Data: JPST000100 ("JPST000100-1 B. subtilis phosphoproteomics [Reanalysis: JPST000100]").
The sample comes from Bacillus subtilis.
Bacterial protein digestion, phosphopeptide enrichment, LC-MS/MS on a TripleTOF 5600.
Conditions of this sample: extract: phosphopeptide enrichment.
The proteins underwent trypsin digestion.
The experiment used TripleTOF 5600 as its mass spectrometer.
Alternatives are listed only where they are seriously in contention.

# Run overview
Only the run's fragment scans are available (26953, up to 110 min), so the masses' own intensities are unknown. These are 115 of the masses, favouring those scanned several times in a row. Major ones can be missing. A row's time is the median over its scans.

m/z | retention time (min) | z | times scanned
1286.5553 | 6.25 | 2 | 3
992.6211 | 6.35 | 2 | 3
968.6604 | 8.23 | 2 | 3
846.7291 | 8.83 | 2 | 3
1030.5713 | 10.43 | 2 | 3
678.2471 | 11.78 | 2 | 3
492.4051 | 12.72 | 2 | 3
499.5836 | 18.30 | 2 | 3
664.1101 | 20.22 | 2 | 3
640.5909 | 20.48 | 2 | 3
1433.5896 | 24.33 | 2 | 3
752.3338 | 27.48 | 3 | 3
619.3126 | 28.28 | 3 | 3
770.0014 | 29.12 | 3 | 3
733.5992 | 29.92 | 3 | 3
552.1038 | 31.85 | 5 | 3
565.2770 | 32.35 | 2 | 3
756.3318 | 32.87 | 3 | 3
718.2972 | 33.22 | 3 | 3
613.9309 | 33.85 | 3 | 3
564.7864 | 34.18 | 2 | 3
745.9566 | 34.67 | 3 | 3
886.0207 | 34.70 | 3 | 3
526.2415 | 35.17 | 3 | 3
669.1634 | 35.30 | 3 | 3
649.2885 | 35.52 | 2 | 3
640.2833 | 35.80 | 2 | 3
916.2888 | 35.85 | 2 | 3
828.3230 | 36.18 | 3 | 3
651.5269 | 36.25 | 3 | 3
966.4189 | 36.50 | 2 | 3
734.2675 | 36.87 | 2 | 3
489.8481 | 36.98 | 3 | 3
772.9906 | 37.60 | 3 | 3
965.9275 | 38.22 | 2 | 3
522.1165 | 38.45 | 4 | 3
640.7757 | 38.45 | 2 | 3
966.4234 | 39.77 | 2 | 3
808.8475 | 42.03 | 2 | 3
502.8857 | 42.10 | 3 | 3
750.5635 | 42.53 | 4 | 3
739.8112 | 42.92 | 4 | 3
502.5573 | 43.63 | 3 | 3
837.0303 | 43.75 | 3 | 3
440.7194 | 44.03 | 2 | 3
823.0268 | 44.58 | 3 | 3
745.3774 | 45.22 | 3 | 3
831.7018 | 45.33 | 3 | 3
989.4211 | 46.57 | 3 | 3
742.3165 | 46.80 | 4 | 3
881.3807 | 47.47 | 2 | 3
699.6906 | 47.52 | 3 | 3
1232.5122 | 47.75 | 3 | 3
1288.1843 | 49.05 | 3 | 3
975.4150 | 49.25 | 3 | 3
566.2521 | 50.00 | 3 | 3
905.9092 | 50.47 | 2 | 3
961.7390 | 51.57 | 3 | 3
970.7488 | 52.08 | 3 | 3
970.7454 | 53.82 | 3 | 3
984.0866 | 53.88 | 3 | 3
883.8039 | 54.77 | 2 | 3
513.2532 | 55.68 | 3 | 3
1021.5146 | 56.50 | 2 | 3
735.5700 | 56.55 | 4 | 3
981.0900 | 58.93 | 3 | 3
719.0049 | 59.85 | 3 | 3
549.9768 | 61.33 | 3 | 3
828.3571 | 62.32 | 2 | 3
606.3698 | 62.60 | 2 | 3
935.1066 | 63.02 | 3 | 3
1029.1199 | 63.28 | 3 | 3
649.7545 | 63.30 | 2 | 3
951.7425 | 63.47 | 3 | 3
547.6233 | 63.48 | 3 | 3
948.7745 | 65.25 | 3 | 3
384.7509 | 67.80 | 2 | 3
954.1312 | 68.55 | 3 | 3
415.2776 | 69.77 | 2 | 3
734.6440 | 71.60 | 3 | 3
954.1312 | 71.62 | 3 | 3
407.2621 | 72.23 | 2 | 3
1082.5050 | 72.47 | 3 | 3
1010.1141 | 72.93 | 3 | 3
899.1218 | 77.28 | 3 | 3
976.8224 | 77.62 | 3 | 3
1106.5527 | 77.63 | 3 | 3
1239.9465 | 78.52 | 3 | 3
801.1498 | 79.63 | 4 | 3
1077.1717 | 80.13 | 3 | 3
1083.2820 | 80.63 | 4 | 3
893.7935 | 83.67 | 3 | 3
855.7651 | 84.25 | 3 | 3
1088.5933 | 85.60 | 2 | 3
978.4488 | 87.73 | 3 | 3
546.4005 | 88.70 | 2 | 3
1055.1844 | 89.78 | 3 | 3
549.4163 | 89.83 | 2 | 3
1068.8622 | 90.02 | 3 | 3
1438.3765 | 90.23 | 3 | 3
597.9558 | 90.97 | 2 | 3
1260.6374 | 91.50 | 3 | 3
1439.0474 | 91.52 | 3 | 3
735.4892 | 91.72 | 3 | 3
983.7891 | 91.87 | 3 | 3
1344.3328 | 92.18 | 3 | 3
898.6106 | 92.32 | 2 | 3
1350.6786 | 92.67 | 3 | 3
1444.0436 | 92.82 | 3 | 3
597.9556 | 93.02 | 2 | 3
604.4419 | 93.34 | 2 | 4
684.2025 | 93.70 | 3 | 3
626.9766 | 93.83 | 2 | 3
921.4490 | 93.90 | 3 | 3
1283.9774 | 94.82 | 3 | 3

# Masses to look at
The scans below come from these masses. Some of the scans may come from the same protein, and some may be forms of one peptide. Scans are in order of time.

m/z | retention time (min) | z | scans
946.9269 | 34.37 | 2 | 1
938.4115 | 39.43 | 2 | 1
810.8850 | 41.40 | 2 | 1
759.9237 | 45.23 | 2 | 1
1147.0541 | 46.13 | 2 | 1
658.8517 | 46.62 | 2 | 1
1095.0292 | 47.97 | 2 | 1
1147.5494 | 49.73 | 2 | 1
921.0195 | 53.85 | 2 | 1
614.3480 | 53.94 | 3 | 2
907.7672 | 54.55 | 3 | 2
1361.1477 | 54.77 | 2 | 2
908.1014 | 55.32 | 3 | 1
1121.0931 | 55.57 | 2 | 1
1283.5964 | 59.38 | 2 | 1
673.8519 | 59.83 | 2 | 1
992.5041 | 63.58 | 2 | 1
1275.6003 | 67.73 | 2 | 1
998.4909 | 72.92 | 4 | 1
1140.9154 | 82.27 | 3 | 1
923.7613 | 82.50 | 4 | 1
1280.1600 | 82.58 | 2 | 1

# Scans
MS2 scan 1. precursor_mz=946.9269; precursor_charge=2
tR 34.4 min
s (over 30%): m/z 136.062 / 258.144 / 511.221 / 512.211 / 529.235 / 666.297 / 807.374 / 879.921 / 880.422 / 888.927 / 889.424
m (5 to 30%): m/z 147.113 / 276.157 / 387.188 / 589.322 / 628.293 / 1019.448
Peak identities: 147.11 [y1], 258.14 [y2-H2O], 276.16 [y2], 387.19 [y3-H2O], 511.22 [b4-H2O], 512.21 [b4-NH3], 529.24 [b4], 666.30 [b5], 889.42 [b8-H2O], 1019.45 [b9-NH3]
Assignment: QREDHIAGEITS[Phospho]AEEK, 55% or QREDHIAGEIT[Phospho]SAEEK, 35%
The site of the modification is ambiguous.

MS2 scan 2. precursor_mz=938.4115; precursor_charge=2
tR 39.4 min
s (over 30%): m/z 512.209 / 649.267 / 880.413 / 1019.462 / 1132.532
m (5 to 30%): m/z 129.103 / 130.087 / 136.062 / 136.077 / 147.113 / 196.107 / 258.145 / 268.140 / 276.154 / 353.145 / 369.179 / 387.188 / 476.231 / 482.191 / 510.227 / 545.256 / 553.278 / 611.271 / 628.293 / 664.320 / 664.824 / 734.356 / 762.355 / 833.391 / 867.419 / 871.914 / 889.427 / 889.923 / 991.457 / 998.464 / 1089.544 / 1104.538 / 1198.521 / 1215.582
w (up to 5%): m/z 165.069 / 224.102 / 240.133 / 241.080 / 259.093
Peak identities: 129.10 [y1-H2O], 130.09 [y1-NH3], 147.11 [y1], 241.08 [int(EE-H2O)], 258.15 [y2-H2O], 259.09 [int(EE)], 268.14 [b2], 276.15 [y2], 387.19 [y3-H2O], 476.23 [y4], 510.23 [b9++], 512.21 [b4], 545.26 [y5-H3PO4], 649.27 [b5], 734.36 [a6], 762.36 [b6], 833.39 [b7], 889.43 [prec-H3PO4++], 991.46 [a9], 1019.46 [b9], 1104.54 [a10], 1132.53 [b10], 1215.58 [b11-H2O]
Assignment: [Gln->pyro-Glu]-QREDHIAGEITS[Phospho]AEEK, 80% or [Gln->pyro-Glu]-QREDHIAGEIT[Phospho]SAEEK, 20%
The site of the modification is ambiguous.

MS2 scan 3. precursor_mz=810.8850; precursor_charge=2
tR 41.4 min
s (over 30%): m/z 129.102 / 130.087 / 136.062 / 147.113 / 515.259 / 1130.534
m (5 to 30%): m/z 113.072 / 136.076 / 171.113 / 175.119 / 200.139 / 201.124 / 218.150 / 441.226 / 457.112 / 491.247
Peak identities: 129.10 [y1-H2O], 130.09 [y1-NH3], 147.11 [y1], 200.14 [y2-H2O], 201.12 [y2-NH3], 218.15 [y2], 491.25 [y5], 515.26 [b5], 1130.53 [b10]
Assignment: RSGVDWNSLDGSEAK, 90%

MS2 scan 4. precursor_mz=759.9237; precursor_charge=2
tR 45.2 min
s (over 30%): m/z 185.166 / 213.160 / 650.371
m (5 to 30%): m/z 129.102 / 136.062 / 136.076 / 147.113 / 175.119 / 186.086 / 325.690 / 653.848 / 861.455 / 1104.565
Peak identities: 175.12 [y1], 185.17 [a2], 186.09 [int(GQ)], 213.16 [b2], 650.37 [y5], 653.85 [y12++], 861.46 [y7-NH3], 1104.57 [y10-NH3]
Assignment: VIGQSGVLDTARFR, 60%

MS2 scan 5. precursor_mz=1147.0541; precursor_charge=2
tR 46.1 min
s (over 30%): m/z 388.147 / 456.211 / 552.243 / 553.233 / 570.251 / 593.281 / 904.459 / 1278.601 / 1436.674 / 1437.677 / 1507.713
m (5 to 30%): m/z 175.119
Peak identities: 388.15 [b4], 570.25 [b6-H2O], 593.28 [y5], 904.46 [y8], 1278.60 [y12], 1436.67 [y14], 1437.68 [y14 13C], 1507.71 [y15]
Assignment: NGTDSLVVAGTTGESPTLSTEEK, 90%

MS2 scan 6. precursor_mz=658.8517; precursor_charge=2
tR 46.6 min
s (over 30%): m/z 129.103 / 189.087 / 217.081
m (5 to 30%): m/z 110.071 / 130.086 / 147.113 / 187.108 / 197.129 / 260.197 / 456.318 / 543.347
Peak identities: 129.10 [y1-H2O], 130.09 [y1-NH3], 147.11 [y1], 189.09 [a2], 197.13 [int(PV)], 217.08 [b2], 260.20 [y2], 456.32 [y4], 543.35 [y5]
Assignment: SELESIDSPVIK, 90%

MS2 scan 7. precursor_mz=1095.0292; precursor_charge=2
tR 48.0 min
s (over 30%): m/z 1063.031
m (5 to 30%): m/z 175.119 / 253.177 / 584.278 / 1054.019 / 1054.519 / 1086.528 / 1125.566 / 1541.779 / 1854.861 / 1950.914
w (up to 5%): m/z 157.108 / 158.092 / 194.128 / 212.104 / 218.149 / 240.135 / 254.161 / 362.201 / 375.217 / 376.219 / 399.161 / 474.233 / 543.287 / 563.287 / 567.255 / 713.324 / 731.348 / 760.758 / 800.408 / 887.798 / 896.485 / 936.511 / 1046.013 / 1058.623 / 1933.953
Peak identities: 157.11 [y1-H2O], 158.09 [y1-NH3], 175.12 [y1], 254.16 [b2], 474.23 [y4-CH4SO], 563.29 [b10++], 567.26 [b5-NH3], 584.28 [b5], 713.32 [b6], 1063.03 [prec-CH4SO++], 1086.53 [prec-NH3++], 1125.57 [b10], 1541.78 [y14-CH4SO]
Assignment: RPNTDELGLEQVGIEM[Oxidation]TDR, 90%

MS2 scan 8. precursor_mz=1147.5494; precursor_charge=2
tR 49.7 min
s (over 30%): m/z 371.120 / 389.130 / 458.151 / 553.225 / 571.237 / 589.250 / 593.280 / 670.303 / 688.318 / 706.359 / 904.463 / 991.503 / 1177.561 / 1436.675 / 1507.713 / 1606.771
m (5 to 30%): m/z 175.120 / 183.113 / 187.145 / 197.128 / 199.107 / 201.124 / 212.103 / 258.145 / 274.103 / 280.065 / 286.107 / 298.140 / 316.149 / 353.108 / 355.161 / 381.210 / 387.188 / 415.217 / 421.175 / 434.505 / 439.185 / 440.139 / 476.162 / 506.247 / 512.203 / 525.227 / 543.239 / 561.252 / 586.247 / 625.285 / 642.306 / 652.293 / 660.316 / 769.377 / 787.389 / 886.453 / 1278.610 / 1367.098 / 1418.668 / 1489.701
Relative to scan 5, this peptide measures about 0.99 Da heavier. Shared peaks include scan 5's y5, y8, y12, y14 and y15. Shifted by that mass: scan 5's b4 to 389.13.
Peak identities: 183.11 [int(SL-H2O)], 199.11 [int(PT)], 201.12 [int(SL)], 258.15 [y2-H2O], 274.10 [b3], 298.14 [int(DSL-H2O)], 316.15 [int(DSL)], 371.12 [b4-H2O], 387.19 [y3-H2O], 389.13 [b4], 415.22 [int(DSLV)], 458.15 [b5-H2O], 476.16 [b5], 506.25 [y4], 561.25 [a6], 571.24 [b6-H2O], 589.25 [b6], 593.28 [y5], 660.32 [a7], 670.30 [b7-H2O], 688.32 [b7], 706.36 [y6], 769.38 [b8-H2O], 787.39 [b8], 886.45 [y8-H2O], 904.46 [y8], 991.50 [y9], 1177.56 [y11], 1278.61 [y12], 1418.67 [y14-H2O], 1436.68 [y14], 1489.70 [y15-H2O], 1507.71 [y15], 1606.77 [y16]
Assignment: N[Deamidated]GTDSLVVAGTTGESPTLSTEEK, 99%

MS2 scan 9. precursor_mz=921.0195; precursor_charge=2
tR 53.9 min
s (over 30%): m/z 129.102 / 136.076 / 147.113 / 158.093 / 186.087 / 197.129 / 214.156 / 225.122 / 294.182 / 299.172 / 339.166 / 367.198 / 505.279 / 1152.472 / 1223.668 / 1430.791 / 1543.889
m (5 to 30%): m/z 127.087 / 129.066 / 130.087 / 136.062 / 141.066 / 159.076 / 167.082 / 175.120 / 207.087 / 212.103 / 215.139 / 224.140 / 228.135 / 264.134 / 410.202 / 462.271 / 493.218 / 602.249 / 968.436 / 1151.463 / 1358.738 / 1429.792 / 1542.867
Peak identities: 129.10 [y1-H2O], 130.09 [y1-NH3], 141.07 [int(TG-H2O)], 147.11 [y1], 158.09 [a2], 159.08 [int(TG)], 186.09 [b2], 212.10 [int(PN)], 294.18 [y2], 299.17 [b3], 505.28 [y4], 1223.67 [b12], 1358.74 [y12], 1429.79 [y13], 1542.87 [y14]
Assignment: NAIIATGSRPIELPNFK, 99%

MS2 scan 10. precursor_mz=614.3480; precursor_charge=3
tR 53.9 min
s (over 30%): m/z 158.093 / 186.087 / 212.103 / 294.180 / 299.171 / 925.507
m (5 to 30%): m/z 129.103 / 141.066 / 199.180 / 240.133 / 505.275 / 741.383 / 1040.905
Same neutral mass as scan 9, in a different charge state and at about the same time. Shared peaks include that scan's b2, b3, y2 and y4.
Peak identities: 129.10 [y1-H2O], 158.09 [a2], 186.09 [b2], 212.10 [int(PN)], 294.18 [y2], 299.17 [b3], 505.28 [y4]
Assignment: NAIIATGSRPIELPNFK, 90%

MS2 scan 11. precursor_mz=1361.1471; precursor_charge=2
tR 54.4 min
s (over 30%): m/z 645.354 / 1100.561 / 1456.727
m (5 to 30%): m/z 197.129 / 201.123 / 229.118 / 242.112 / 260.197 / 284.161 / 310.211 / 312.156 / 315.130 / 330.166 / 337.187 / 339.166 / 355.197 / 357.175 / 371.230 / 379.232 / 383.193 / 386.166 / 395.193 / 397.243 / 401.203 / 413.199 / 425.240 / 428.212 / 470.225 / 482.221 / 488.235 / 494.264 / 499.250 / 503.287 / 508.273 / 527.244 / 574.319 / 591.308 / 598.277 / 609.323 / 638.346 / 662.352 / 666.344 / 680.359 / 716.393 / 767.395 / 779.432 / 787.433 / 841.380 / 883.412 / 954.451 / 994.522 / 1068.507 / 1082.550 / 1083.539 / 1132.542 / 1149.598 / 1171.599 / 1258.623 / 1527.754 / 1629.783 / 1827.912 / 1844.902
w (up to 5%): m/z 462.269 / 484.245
Peak identities: 197.13 [int(PV)], 201.12 [a2], 229.12 [b2], 260.20 [y2], 310.21 [int(PVL)], 312.16 [b3-H2O], 315.13 [int(ANE)], 330.17 [b3], 339.17 [int(NEI-H2O)], 357.18 [int(NEI)], 371.23 [y3-H2O], 383.19 [b4-H2O], 386.17 [int(AANE)], 397.24 [int(PVLS)], 401.20 [b4], 428.21 [int(ANEI)], 470.23 [b5-H3PO4], 503.29 [y4], 527.24 [int(PSEAAA)], 574.32 [y5], 645.35 [y6], 666.34 [b7-H3PO4], 716.39 [y7], 779.43 [b8-H3PO4], 787.43 [y8], 1082.55 [y11-H2O], 1083.54 [y11-NH3], 1100.56 [y11], 1171.60 [y12], 1258.62 [y13], 1456.73 [y15], 1527.75 [y16], 1844.90 [y19]
Assignment: DITAS[Phospho]PVLSETAPTSAPSEAAAANEIK, 50% or DITASPVLS[Phospho]ETAPTSAPSEAAAANEIK, 35% or DITASPVLSET[Phospho]APTSAPSEAAAANEIK, 10%
The site of the modification is ambiguous.

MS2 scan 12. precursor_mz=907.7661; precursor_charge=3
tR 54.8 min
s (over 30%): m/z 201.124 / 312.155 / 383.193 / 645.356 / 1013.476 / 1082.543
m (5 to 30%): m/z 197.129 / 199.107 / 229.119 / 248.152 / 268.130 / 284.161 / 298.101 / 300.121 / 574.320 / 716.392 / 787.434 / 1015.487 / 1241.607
Peak identities: 197.13 [int(PV)], 199.11 [int(PT)], 201.12 [a2], 229.12 [b2], 284.16 [int(SPV)], 312.16 [b3-H2O], 383.19 [b4-H2O], 574.32 [y5], 645.36 [y6], 716.39 [y7], 787.43 [y8], 1082.54 [y11-H3PO4]
Assignment: DITASPVLSETAPTSAPS[Phospho]EAAAANEIK, 55%

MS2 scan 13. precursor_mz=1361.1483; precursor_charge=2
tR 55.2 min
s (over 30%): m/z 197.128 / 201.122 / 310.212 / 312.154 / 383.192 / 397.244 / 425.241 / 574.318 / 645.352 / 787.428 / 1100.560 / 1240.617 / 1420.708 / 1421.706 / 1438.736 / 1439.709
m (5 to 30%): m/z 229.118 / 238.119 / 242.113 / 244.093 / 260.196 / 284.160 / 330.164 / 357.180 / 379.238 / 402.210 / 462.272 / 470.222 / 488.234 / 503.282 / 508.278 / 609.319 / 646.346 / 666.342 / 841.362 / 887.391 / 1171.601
Peak identities: 197.13 [int(PV)], 201.12 [a2], 229.12 [b2], 244.09 [int(NE)], 260.20 [y2], 284.16 [int(SPV)], 310.21 [int(PVL)], 312.15 [b3-H2O], 330.16 [b3], 383.19 [b4-H2O], 397.24 [int(SPVL)], 470.22 [b5-H2O], 488.23 [b5], 503.28 [y4], 574.32 [y5], 645.35 [y6], 666.34 [b7-H2O], 787.43 [y8], 1100.56 [y11], 1171.60 [y12], 1240.62 [y13-H3PO4]
Assignment: DITASPVLSETAPTS[Phospho]APSEAAAANEIK, 55% or DITASPVLSETAPT[Phospho]SAPSEAAAANEIK, 10% or DITASPVLSET[Phospho]APTSAPSEAAAANEIK, 10% or DITASPVLS[Phospho]ETAPTSAPSEAAAANEIK, 5%
The site of the modification is ambiguous.

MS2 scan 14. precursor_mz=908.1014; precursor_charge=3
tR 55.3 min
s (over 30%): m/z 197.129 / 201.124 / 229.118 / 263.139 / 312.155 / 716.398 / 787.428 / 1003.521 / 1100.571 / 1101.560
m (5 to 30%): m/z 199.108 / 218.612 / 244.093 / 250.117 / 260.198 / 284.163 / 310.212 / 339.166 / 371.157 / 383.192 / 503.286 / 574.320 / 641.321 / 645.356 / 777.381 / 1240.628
Peak identities: 197.13 [int(PV)], 199.11 [int(PT)], 201.12 [a2], 229.12 [b2], 244.09 [int(NE)], 260.20 [y2], 310.21 [int(PVL)], 312.16 [b3-H2O], 383.19 [b4-H2O], 503.29 [y4], 574.32 [y5], 645.36 [y6], 716.40 [y7], 787.43 [y8], 1003.52 [y10], 1100.57 [y11], 1240.63 [y13-H2O]
Assignment: DITAS[Phospho]PVLSETAPTSAPSEAAAANEIK via the M+1 peak, 25% or DITASPVLSETAPTS[Phospho]APSEAAAANEIK via the M+1 peak, 25% or DITASPVLSET[Phospho]APTSAPSEAAAANEIK via the M+1 peak, 10% or DIT[Phospho]ASPVLSETAPTSAPSEAAAANEIK via the M+1 peak, 10%
The site of the modification is ambiguous.

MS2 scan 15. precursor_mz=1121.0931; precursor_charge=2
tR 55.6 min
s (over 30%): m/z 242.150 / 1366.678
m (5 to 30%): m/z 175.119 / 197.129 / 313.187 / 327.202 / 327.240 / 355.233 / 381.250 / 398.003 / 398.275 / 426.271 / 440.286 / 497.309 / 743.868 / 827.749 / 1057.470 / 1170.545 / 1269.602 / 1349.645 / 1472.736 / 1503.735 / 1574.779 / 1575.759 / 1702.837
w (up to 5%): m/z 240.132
Peak identities: 175.12 [y1], 197.13 [int(PV)], 242.15 [b3], 313.19 [int(ALQ)], 327.20 [int(VLN)], 327.24 [a4], 355.23 [b4], 398.28 [a5], 426.27 [b5], 1057.47 [y8], 1170.55 [y9], 1349.65 [y11-NH3], 1366.68 [y11], 1503.74 [y12], 1574.78 [y13], 1702.84 [y14]
Assignment: AAVLALQAHPVLNSFYQNER, 99%

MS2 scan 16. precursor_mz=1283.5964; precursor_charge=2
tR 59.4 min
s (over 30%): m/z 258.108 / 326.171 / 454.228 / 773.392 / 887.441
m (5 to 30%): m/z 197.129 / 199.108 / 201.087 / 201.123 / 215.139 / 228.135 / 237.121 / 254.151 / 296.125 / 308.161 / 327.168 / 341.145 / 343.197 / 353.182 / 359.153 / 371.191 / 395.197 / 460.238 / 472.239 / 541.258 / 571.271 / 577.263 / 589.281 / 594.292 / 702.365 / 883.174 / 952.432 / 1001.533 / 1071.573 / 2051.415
Peak identities: 258.11 [b3], 343.20 [a4], 353.18 [b4-H2O], 371.19 [b4], 395.20 [y3], 454.23 [b5-H2O], 460.24 [y4-CH4SO], 472.24 [b5], 589.28 [y5-CH4SO], 702.37 [y6-CH4SO], 887.44 [b10], 1071.57 [y10-CH4SO]
Assignment: GAEITISASGADENDALNALEETM[Oxidation]K, 60%

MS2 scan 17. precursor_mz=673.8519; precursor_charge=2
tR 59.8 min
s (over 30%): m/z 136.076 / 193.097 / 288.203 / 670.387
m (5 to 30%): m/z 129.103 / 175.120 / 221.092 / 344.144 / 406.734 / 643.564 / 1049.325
Peak identities: 136.08 [imm. Y], 175.12 [y1], 193.10 [a2], 221.09 [b2], 288.20 [y2], 344.14 [int(LDD)], 670.39 [y6]
Assignment: GYLDDIPVADIR, 90%

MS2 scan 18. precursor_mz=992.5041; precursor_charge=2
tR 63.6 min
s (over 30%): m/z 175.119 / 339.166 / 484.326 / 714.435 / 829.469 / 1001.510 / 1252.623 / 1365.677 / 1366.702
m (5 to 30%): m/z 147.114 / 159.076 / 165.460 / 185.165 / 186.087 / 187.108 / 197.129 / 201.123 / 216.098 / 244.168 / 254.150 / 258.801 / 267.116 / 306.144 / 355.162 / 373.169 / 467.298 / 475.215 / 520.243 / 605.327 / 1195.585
Peak identities: 159.08 [int(TG)], 175.12 [y1], 187.11 [a2], 197.13 [int(VP)], 201.12 [int(VT)], 306.14 [int(TGF)], 355.16 [b4-H2O], 373.17 [b4], 467.30 [y4-NH3], 484.33 [y4], 520.24 [b5], 714.44 [y6], 829.47 [y7], 1001.51 [y9], 1195.59 [y11], 1252.62 [y12], 1365.68 [y13]
Assignment: DVTGFVLGGHGDDMVPLVR, 99%

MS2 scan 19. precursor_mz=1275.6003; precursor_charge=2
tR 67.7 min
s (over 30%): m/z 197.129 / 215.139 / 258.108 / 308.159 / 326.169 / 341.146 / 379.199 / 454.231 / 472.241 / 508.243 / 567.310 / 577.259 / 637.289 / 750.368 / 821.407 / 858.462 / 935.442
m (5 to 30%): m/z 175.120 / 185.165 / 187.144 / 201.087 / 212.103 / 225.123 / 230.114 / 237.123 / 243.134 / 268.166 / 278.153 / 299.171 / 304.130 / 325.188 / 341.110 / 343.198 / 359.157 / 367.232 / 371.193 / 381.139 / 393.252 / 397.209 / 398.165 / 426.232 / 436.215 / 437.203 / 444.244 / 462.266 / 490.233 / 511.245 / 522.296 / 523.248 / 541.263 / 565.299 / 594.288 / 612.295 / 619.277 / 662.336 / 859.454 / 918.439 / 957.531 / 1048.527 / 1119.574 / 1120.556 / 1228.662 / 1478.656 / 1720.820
Peak identities: 187.14 [int(IT-CO)], 197.13 [int(IT-H2O)], 201.09 [int(AE)], 215.14 [int(IT)], 225.12 [int(EI-H2O)], 230.11 [a3], 243.13 [int(EI)], 258.11 [b3], 278.15 [y2], 299.17 [int(ALN)], 343.20 [a4], 371.19 [b4], 379.20 [y3], 444.24 [a5], 454.23 [b5-H2O], 472.24 [b5], 490.23 [y4-H2O], 508.24 [y4], 567.31 [b6-H2O], 619.28 [y5-H2O], 637.29 [y5], 750.37 [y6], 821.41 [y7], 918.44 [y8-NH3], 935.44 [y8], 1048.53 [y9], 1119.57 [y10]
Assignment: GAEITISASGADENDALNALEETMK, 99%

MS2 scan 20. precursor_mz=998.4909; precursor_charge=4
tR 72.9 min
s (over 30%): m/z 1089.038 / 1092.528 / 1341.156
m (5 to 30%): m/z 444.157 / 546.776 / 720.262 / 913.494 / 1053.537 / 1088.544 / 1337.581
Peak identities: 444.16 [int(PC[Carbamidomethyl]AD)], 546.78 [y9++], 720.26 [int(PC[Carbamidomethyl]ADFE)], 1088.54 [b20++], 1092.53 [y9], 1341.16 [b25++]
Assignment: VRDVILAMTSSTDSQMNRVAFGSVDFAPC[Carbamidomethyl]ADFELLK, 60%

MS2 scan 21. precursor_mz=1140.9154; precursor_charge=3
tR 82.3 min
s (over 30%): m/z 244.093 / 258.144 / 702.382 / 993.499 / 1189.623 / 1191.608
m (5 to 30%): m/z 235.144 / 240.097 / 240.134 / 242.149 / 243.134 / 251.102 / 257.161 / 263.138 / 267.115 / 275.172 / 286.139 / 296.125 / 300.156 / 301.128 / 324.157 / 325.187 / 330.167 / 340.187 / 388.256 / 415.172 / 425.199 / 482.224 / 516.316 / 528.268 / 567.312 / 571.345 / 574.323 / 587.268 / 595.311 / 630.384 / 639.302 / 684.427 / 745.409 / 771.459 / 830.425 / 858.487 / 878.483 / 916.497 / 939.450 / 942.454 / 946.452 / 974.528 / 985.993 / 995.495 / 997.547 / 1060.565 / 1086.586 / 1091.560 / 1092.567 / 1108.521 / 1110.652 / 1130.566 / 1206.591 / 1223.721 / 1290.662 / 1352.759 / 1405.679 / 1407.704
Peak identities: 257.16 [y2-H2O], 258.14 [y2-NH3], 275.17 [y2], 325.19 [int(PNL)], 330.17 [int(LTD)], 340.19 [int(PEL)], 388.26 [y3], 571.35 [b5], 630.38 [y5], 684.43 [b6], 745.41 [y6], 771.46 [b7], 858.49 [y7], 997.55 [b9], 1060.57 [b20-H3PO4++], 1086.59 [y9], 1110.65 [b10], 1223.72 [b11], 1352.76 [b12]
Assignment: KLTDIISPELIEPNLSGET[Phospho]SDDIIDELIQK via the M+2 peak, 45% or KLTDIISPELIEPNLSGETS[Phospho]DDIIDELIQK via the M+2 peak, 25% or KLTDIISPELIEPNLS[Phospho]GETSDDIIDELIQK via the M+2 peak, 20%
The site of the modification is ambiguous.

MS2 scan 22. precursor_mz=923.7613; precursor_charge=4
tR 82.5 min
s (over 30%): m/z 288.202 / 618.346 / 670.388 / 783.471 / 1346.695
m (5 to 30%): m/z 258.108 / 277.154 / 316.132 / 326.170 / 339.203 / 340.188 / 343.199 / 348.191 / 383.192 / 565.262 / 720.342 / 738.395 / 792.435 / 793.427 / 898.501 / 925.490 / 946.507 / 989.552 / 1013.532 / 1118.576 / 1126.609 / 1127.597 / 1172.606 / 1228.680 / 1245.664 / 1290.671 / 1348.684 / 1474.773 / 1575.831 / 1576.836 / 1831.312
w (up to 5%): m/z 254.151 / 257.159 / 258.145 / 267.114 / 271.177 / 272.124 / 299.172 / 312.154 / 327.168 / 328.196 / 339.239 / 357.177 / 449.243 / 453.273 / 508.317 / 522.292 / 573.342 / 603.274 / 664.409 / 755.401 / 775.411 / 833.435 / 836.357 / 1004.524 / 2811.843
Peak identities: 257.16 [int(KQ)], 258.15 [int(EK)], 271.18 [y2-NH3], 277.15 [int(LY)], 288.20 [y2], 299.17 [int(QVA)], 312.15 [a3], 326.17 [int(PVE)], 339.24 [int(KPL)], 348.19 [int(LYA)], 383.19 [int(PVAD)], 565.26 [b5-NH3], 573.34 [y5], 670.39 [y6], 775.41 [b7-NH3], 783.47 [y7], 792.44 [b7], 898.50 [y8], 1013.53 [y9], 1126.61 [y10], 1245.66 [b11], 1346.70 [y12], 1474.77 [y13], 1575.83 [y14]
Assignment: [Gln->pyro-Glu]-QDLNKPLPVEKQVAILYALTKGYLDDIPVADIR, 90%

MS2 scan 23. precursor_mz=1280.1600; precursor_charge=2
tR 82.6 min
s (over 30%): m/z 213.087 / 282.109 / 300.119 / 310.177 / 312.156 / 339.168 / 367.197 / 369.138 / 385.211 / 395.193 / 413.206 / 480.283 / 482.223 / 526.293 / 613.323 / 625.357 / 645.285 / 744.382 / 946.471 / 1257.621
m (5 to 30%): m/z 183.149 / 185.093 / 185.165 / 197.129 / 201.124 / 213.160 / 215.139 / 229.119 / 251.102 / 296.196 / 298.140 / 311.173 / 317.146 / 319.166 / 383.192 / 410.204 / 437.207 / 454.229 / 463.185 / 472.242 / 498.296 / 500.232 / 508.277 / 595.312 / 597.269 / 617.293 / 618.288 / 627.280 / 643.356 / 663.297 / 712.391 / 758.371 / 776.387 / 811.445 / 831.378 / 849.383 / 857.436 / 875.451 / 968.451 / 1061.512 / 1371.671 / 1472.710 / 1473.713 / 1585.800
Peak identities: 251.10 [b2], 282.11 [int(SPD-H2O)], 300.12 [int(SPD)], 310.18 [y2], 311.17 [int(NPV)], 312.16 [int(PVD)], 383.19 [int(PVDA)], 413.21 [int(PDSI)], 463.19 [b4], 480.28 [y4], 625.36 [int(PDSIIV)], 643.36 [y5], 645.29 [b6-H2O], 663.30 [b6], 744.38 [y6], 758.37 [b7-H2O], 776.39 [b7], 857.44 [b8-H2O], 875.45 [b8], 946.47 [y8], 1061.51 [y9], 1257.62 [y11], 1371.67 [y12], 1472.71 [y13], 1473.71 [y13 13C], 1585.80 [y14]
Assignment: YSPDSIIVVLTNPVDAMTYAVYK, 99%

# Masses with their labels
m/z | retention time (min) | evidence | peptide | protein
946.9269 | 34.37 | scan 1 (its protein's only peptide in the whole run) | QREDHIAGEITS[Phospho]AEEK (site uncertain) | atpF (rests on one peptide)
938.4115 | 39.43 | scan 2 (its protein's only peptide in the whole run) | [Gln->pyro-Glu]-QREDHIAGEITS[Phospho]AEEK (site uncertain) | atpF (rests on one peptide)
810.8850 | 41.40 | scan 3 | RSGVDWNSLDGSEAK | manP
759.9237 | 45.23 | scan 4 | VIGQSGVLDTARFR (uncertain) | mdh, if the peptide is right
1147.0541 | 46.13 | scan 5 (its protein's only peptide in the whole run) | NGTDSLVVAGTTGESPTLSTEEK | dapA (rests on one peptide)
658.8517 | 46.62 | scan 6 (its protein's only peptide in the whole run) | SELESIDSPVIK | rocD (rests on one peptide)
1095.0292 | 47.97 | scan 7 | RPNTDELGLEQVGIEM[Oxidation]TDR | pdhD
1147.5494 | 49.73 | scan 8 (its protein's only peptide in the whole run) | N[Deamidated]GTDSLVVAGTTGESPTLSTEEK | dapA (rests on one peptide)
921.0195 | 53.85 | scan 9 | NAIIATGSRPIELPNFK | pdhD
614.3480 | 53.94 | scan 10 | NAIIATGSRPIELPNFK | pdhD
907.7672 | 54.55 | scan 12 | DITASPVLSETAPTSAPS[Phospho]EAAAANEIK (uncertain) | manP, if the peptide is right
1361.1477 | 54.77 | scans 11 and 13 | DITASPVLSETAPTS[Phospho]APSEAAAANEIK (site uncertain) | manP
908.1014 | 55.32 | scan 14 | DITAS[Phospho]PVLSETAPTSAPSEAAAANEIK via the M+1 peak (only a guess) | manP, if the peptide is right
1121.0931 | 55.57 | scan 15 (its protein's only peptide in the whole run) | AAVLALQAHPVLNSFYQNER | acoC (rests on one peptide)
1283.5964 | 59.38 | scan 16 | GAEITISASGADENDALNALEETM[Oxidation]K (uncertain) | ptsH, if the peptide is right
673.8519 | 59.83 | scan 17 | GYLDDIPVADIR | atpA
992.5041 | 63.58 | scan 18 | DVTGFVLGGHGDDMVPLVR | mdh
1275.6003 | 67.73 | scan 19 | GAEITISASGADENDALNALEETMK | ptsH
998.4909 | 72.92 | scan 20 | VRDVILAMTSSTDSQMNRVAFGSVDFAPC[Carbamidomethyl]ADFELLK (uncertain) | deoD, if the peptide is right
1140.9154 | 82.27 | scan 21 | KLTDIISPELIEPNLSGET[Phospho]SDDIIDELIQK via the M+2 peak (site uncertain) | manP
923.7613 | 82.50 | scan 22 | [Gln->pyro-Glu]-QDLNKPLPVEKQVAILYALTKGYLDDIPVADIR | atpA
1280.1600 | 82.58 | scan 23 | YSPDSIIVVLTNPVDAMTYAVYK | mdh

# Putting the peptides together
- Scans 3, 11, 13 and 21: 3 peptides of PTS system mannose-specific EIIBCA component (manP, O31645). These scans cover residues 460-486, 501-530 and 583-597 of its 650 residues. Scans 12 and 14 may belong here too.
- Scans 7, 9 and 10: 2 peptides of Dihydrolipoyl dehydrogenase (pdhD, P21880). These scans cover residues 142-158 and 276-294 of its 470 residues.
- Scans 17 and 22: 2 peptides of ATP synthase subunit alpha (atpA, P37808). These scans cover residues 422-454 of its 502 residues.
- Scans 18 and 23: 2 peptides of Malate dehydrogenase (mdh, P49814). These scans cover residues 114-136 and 171-189 of its 312 residues. Scan 4 may belong here too.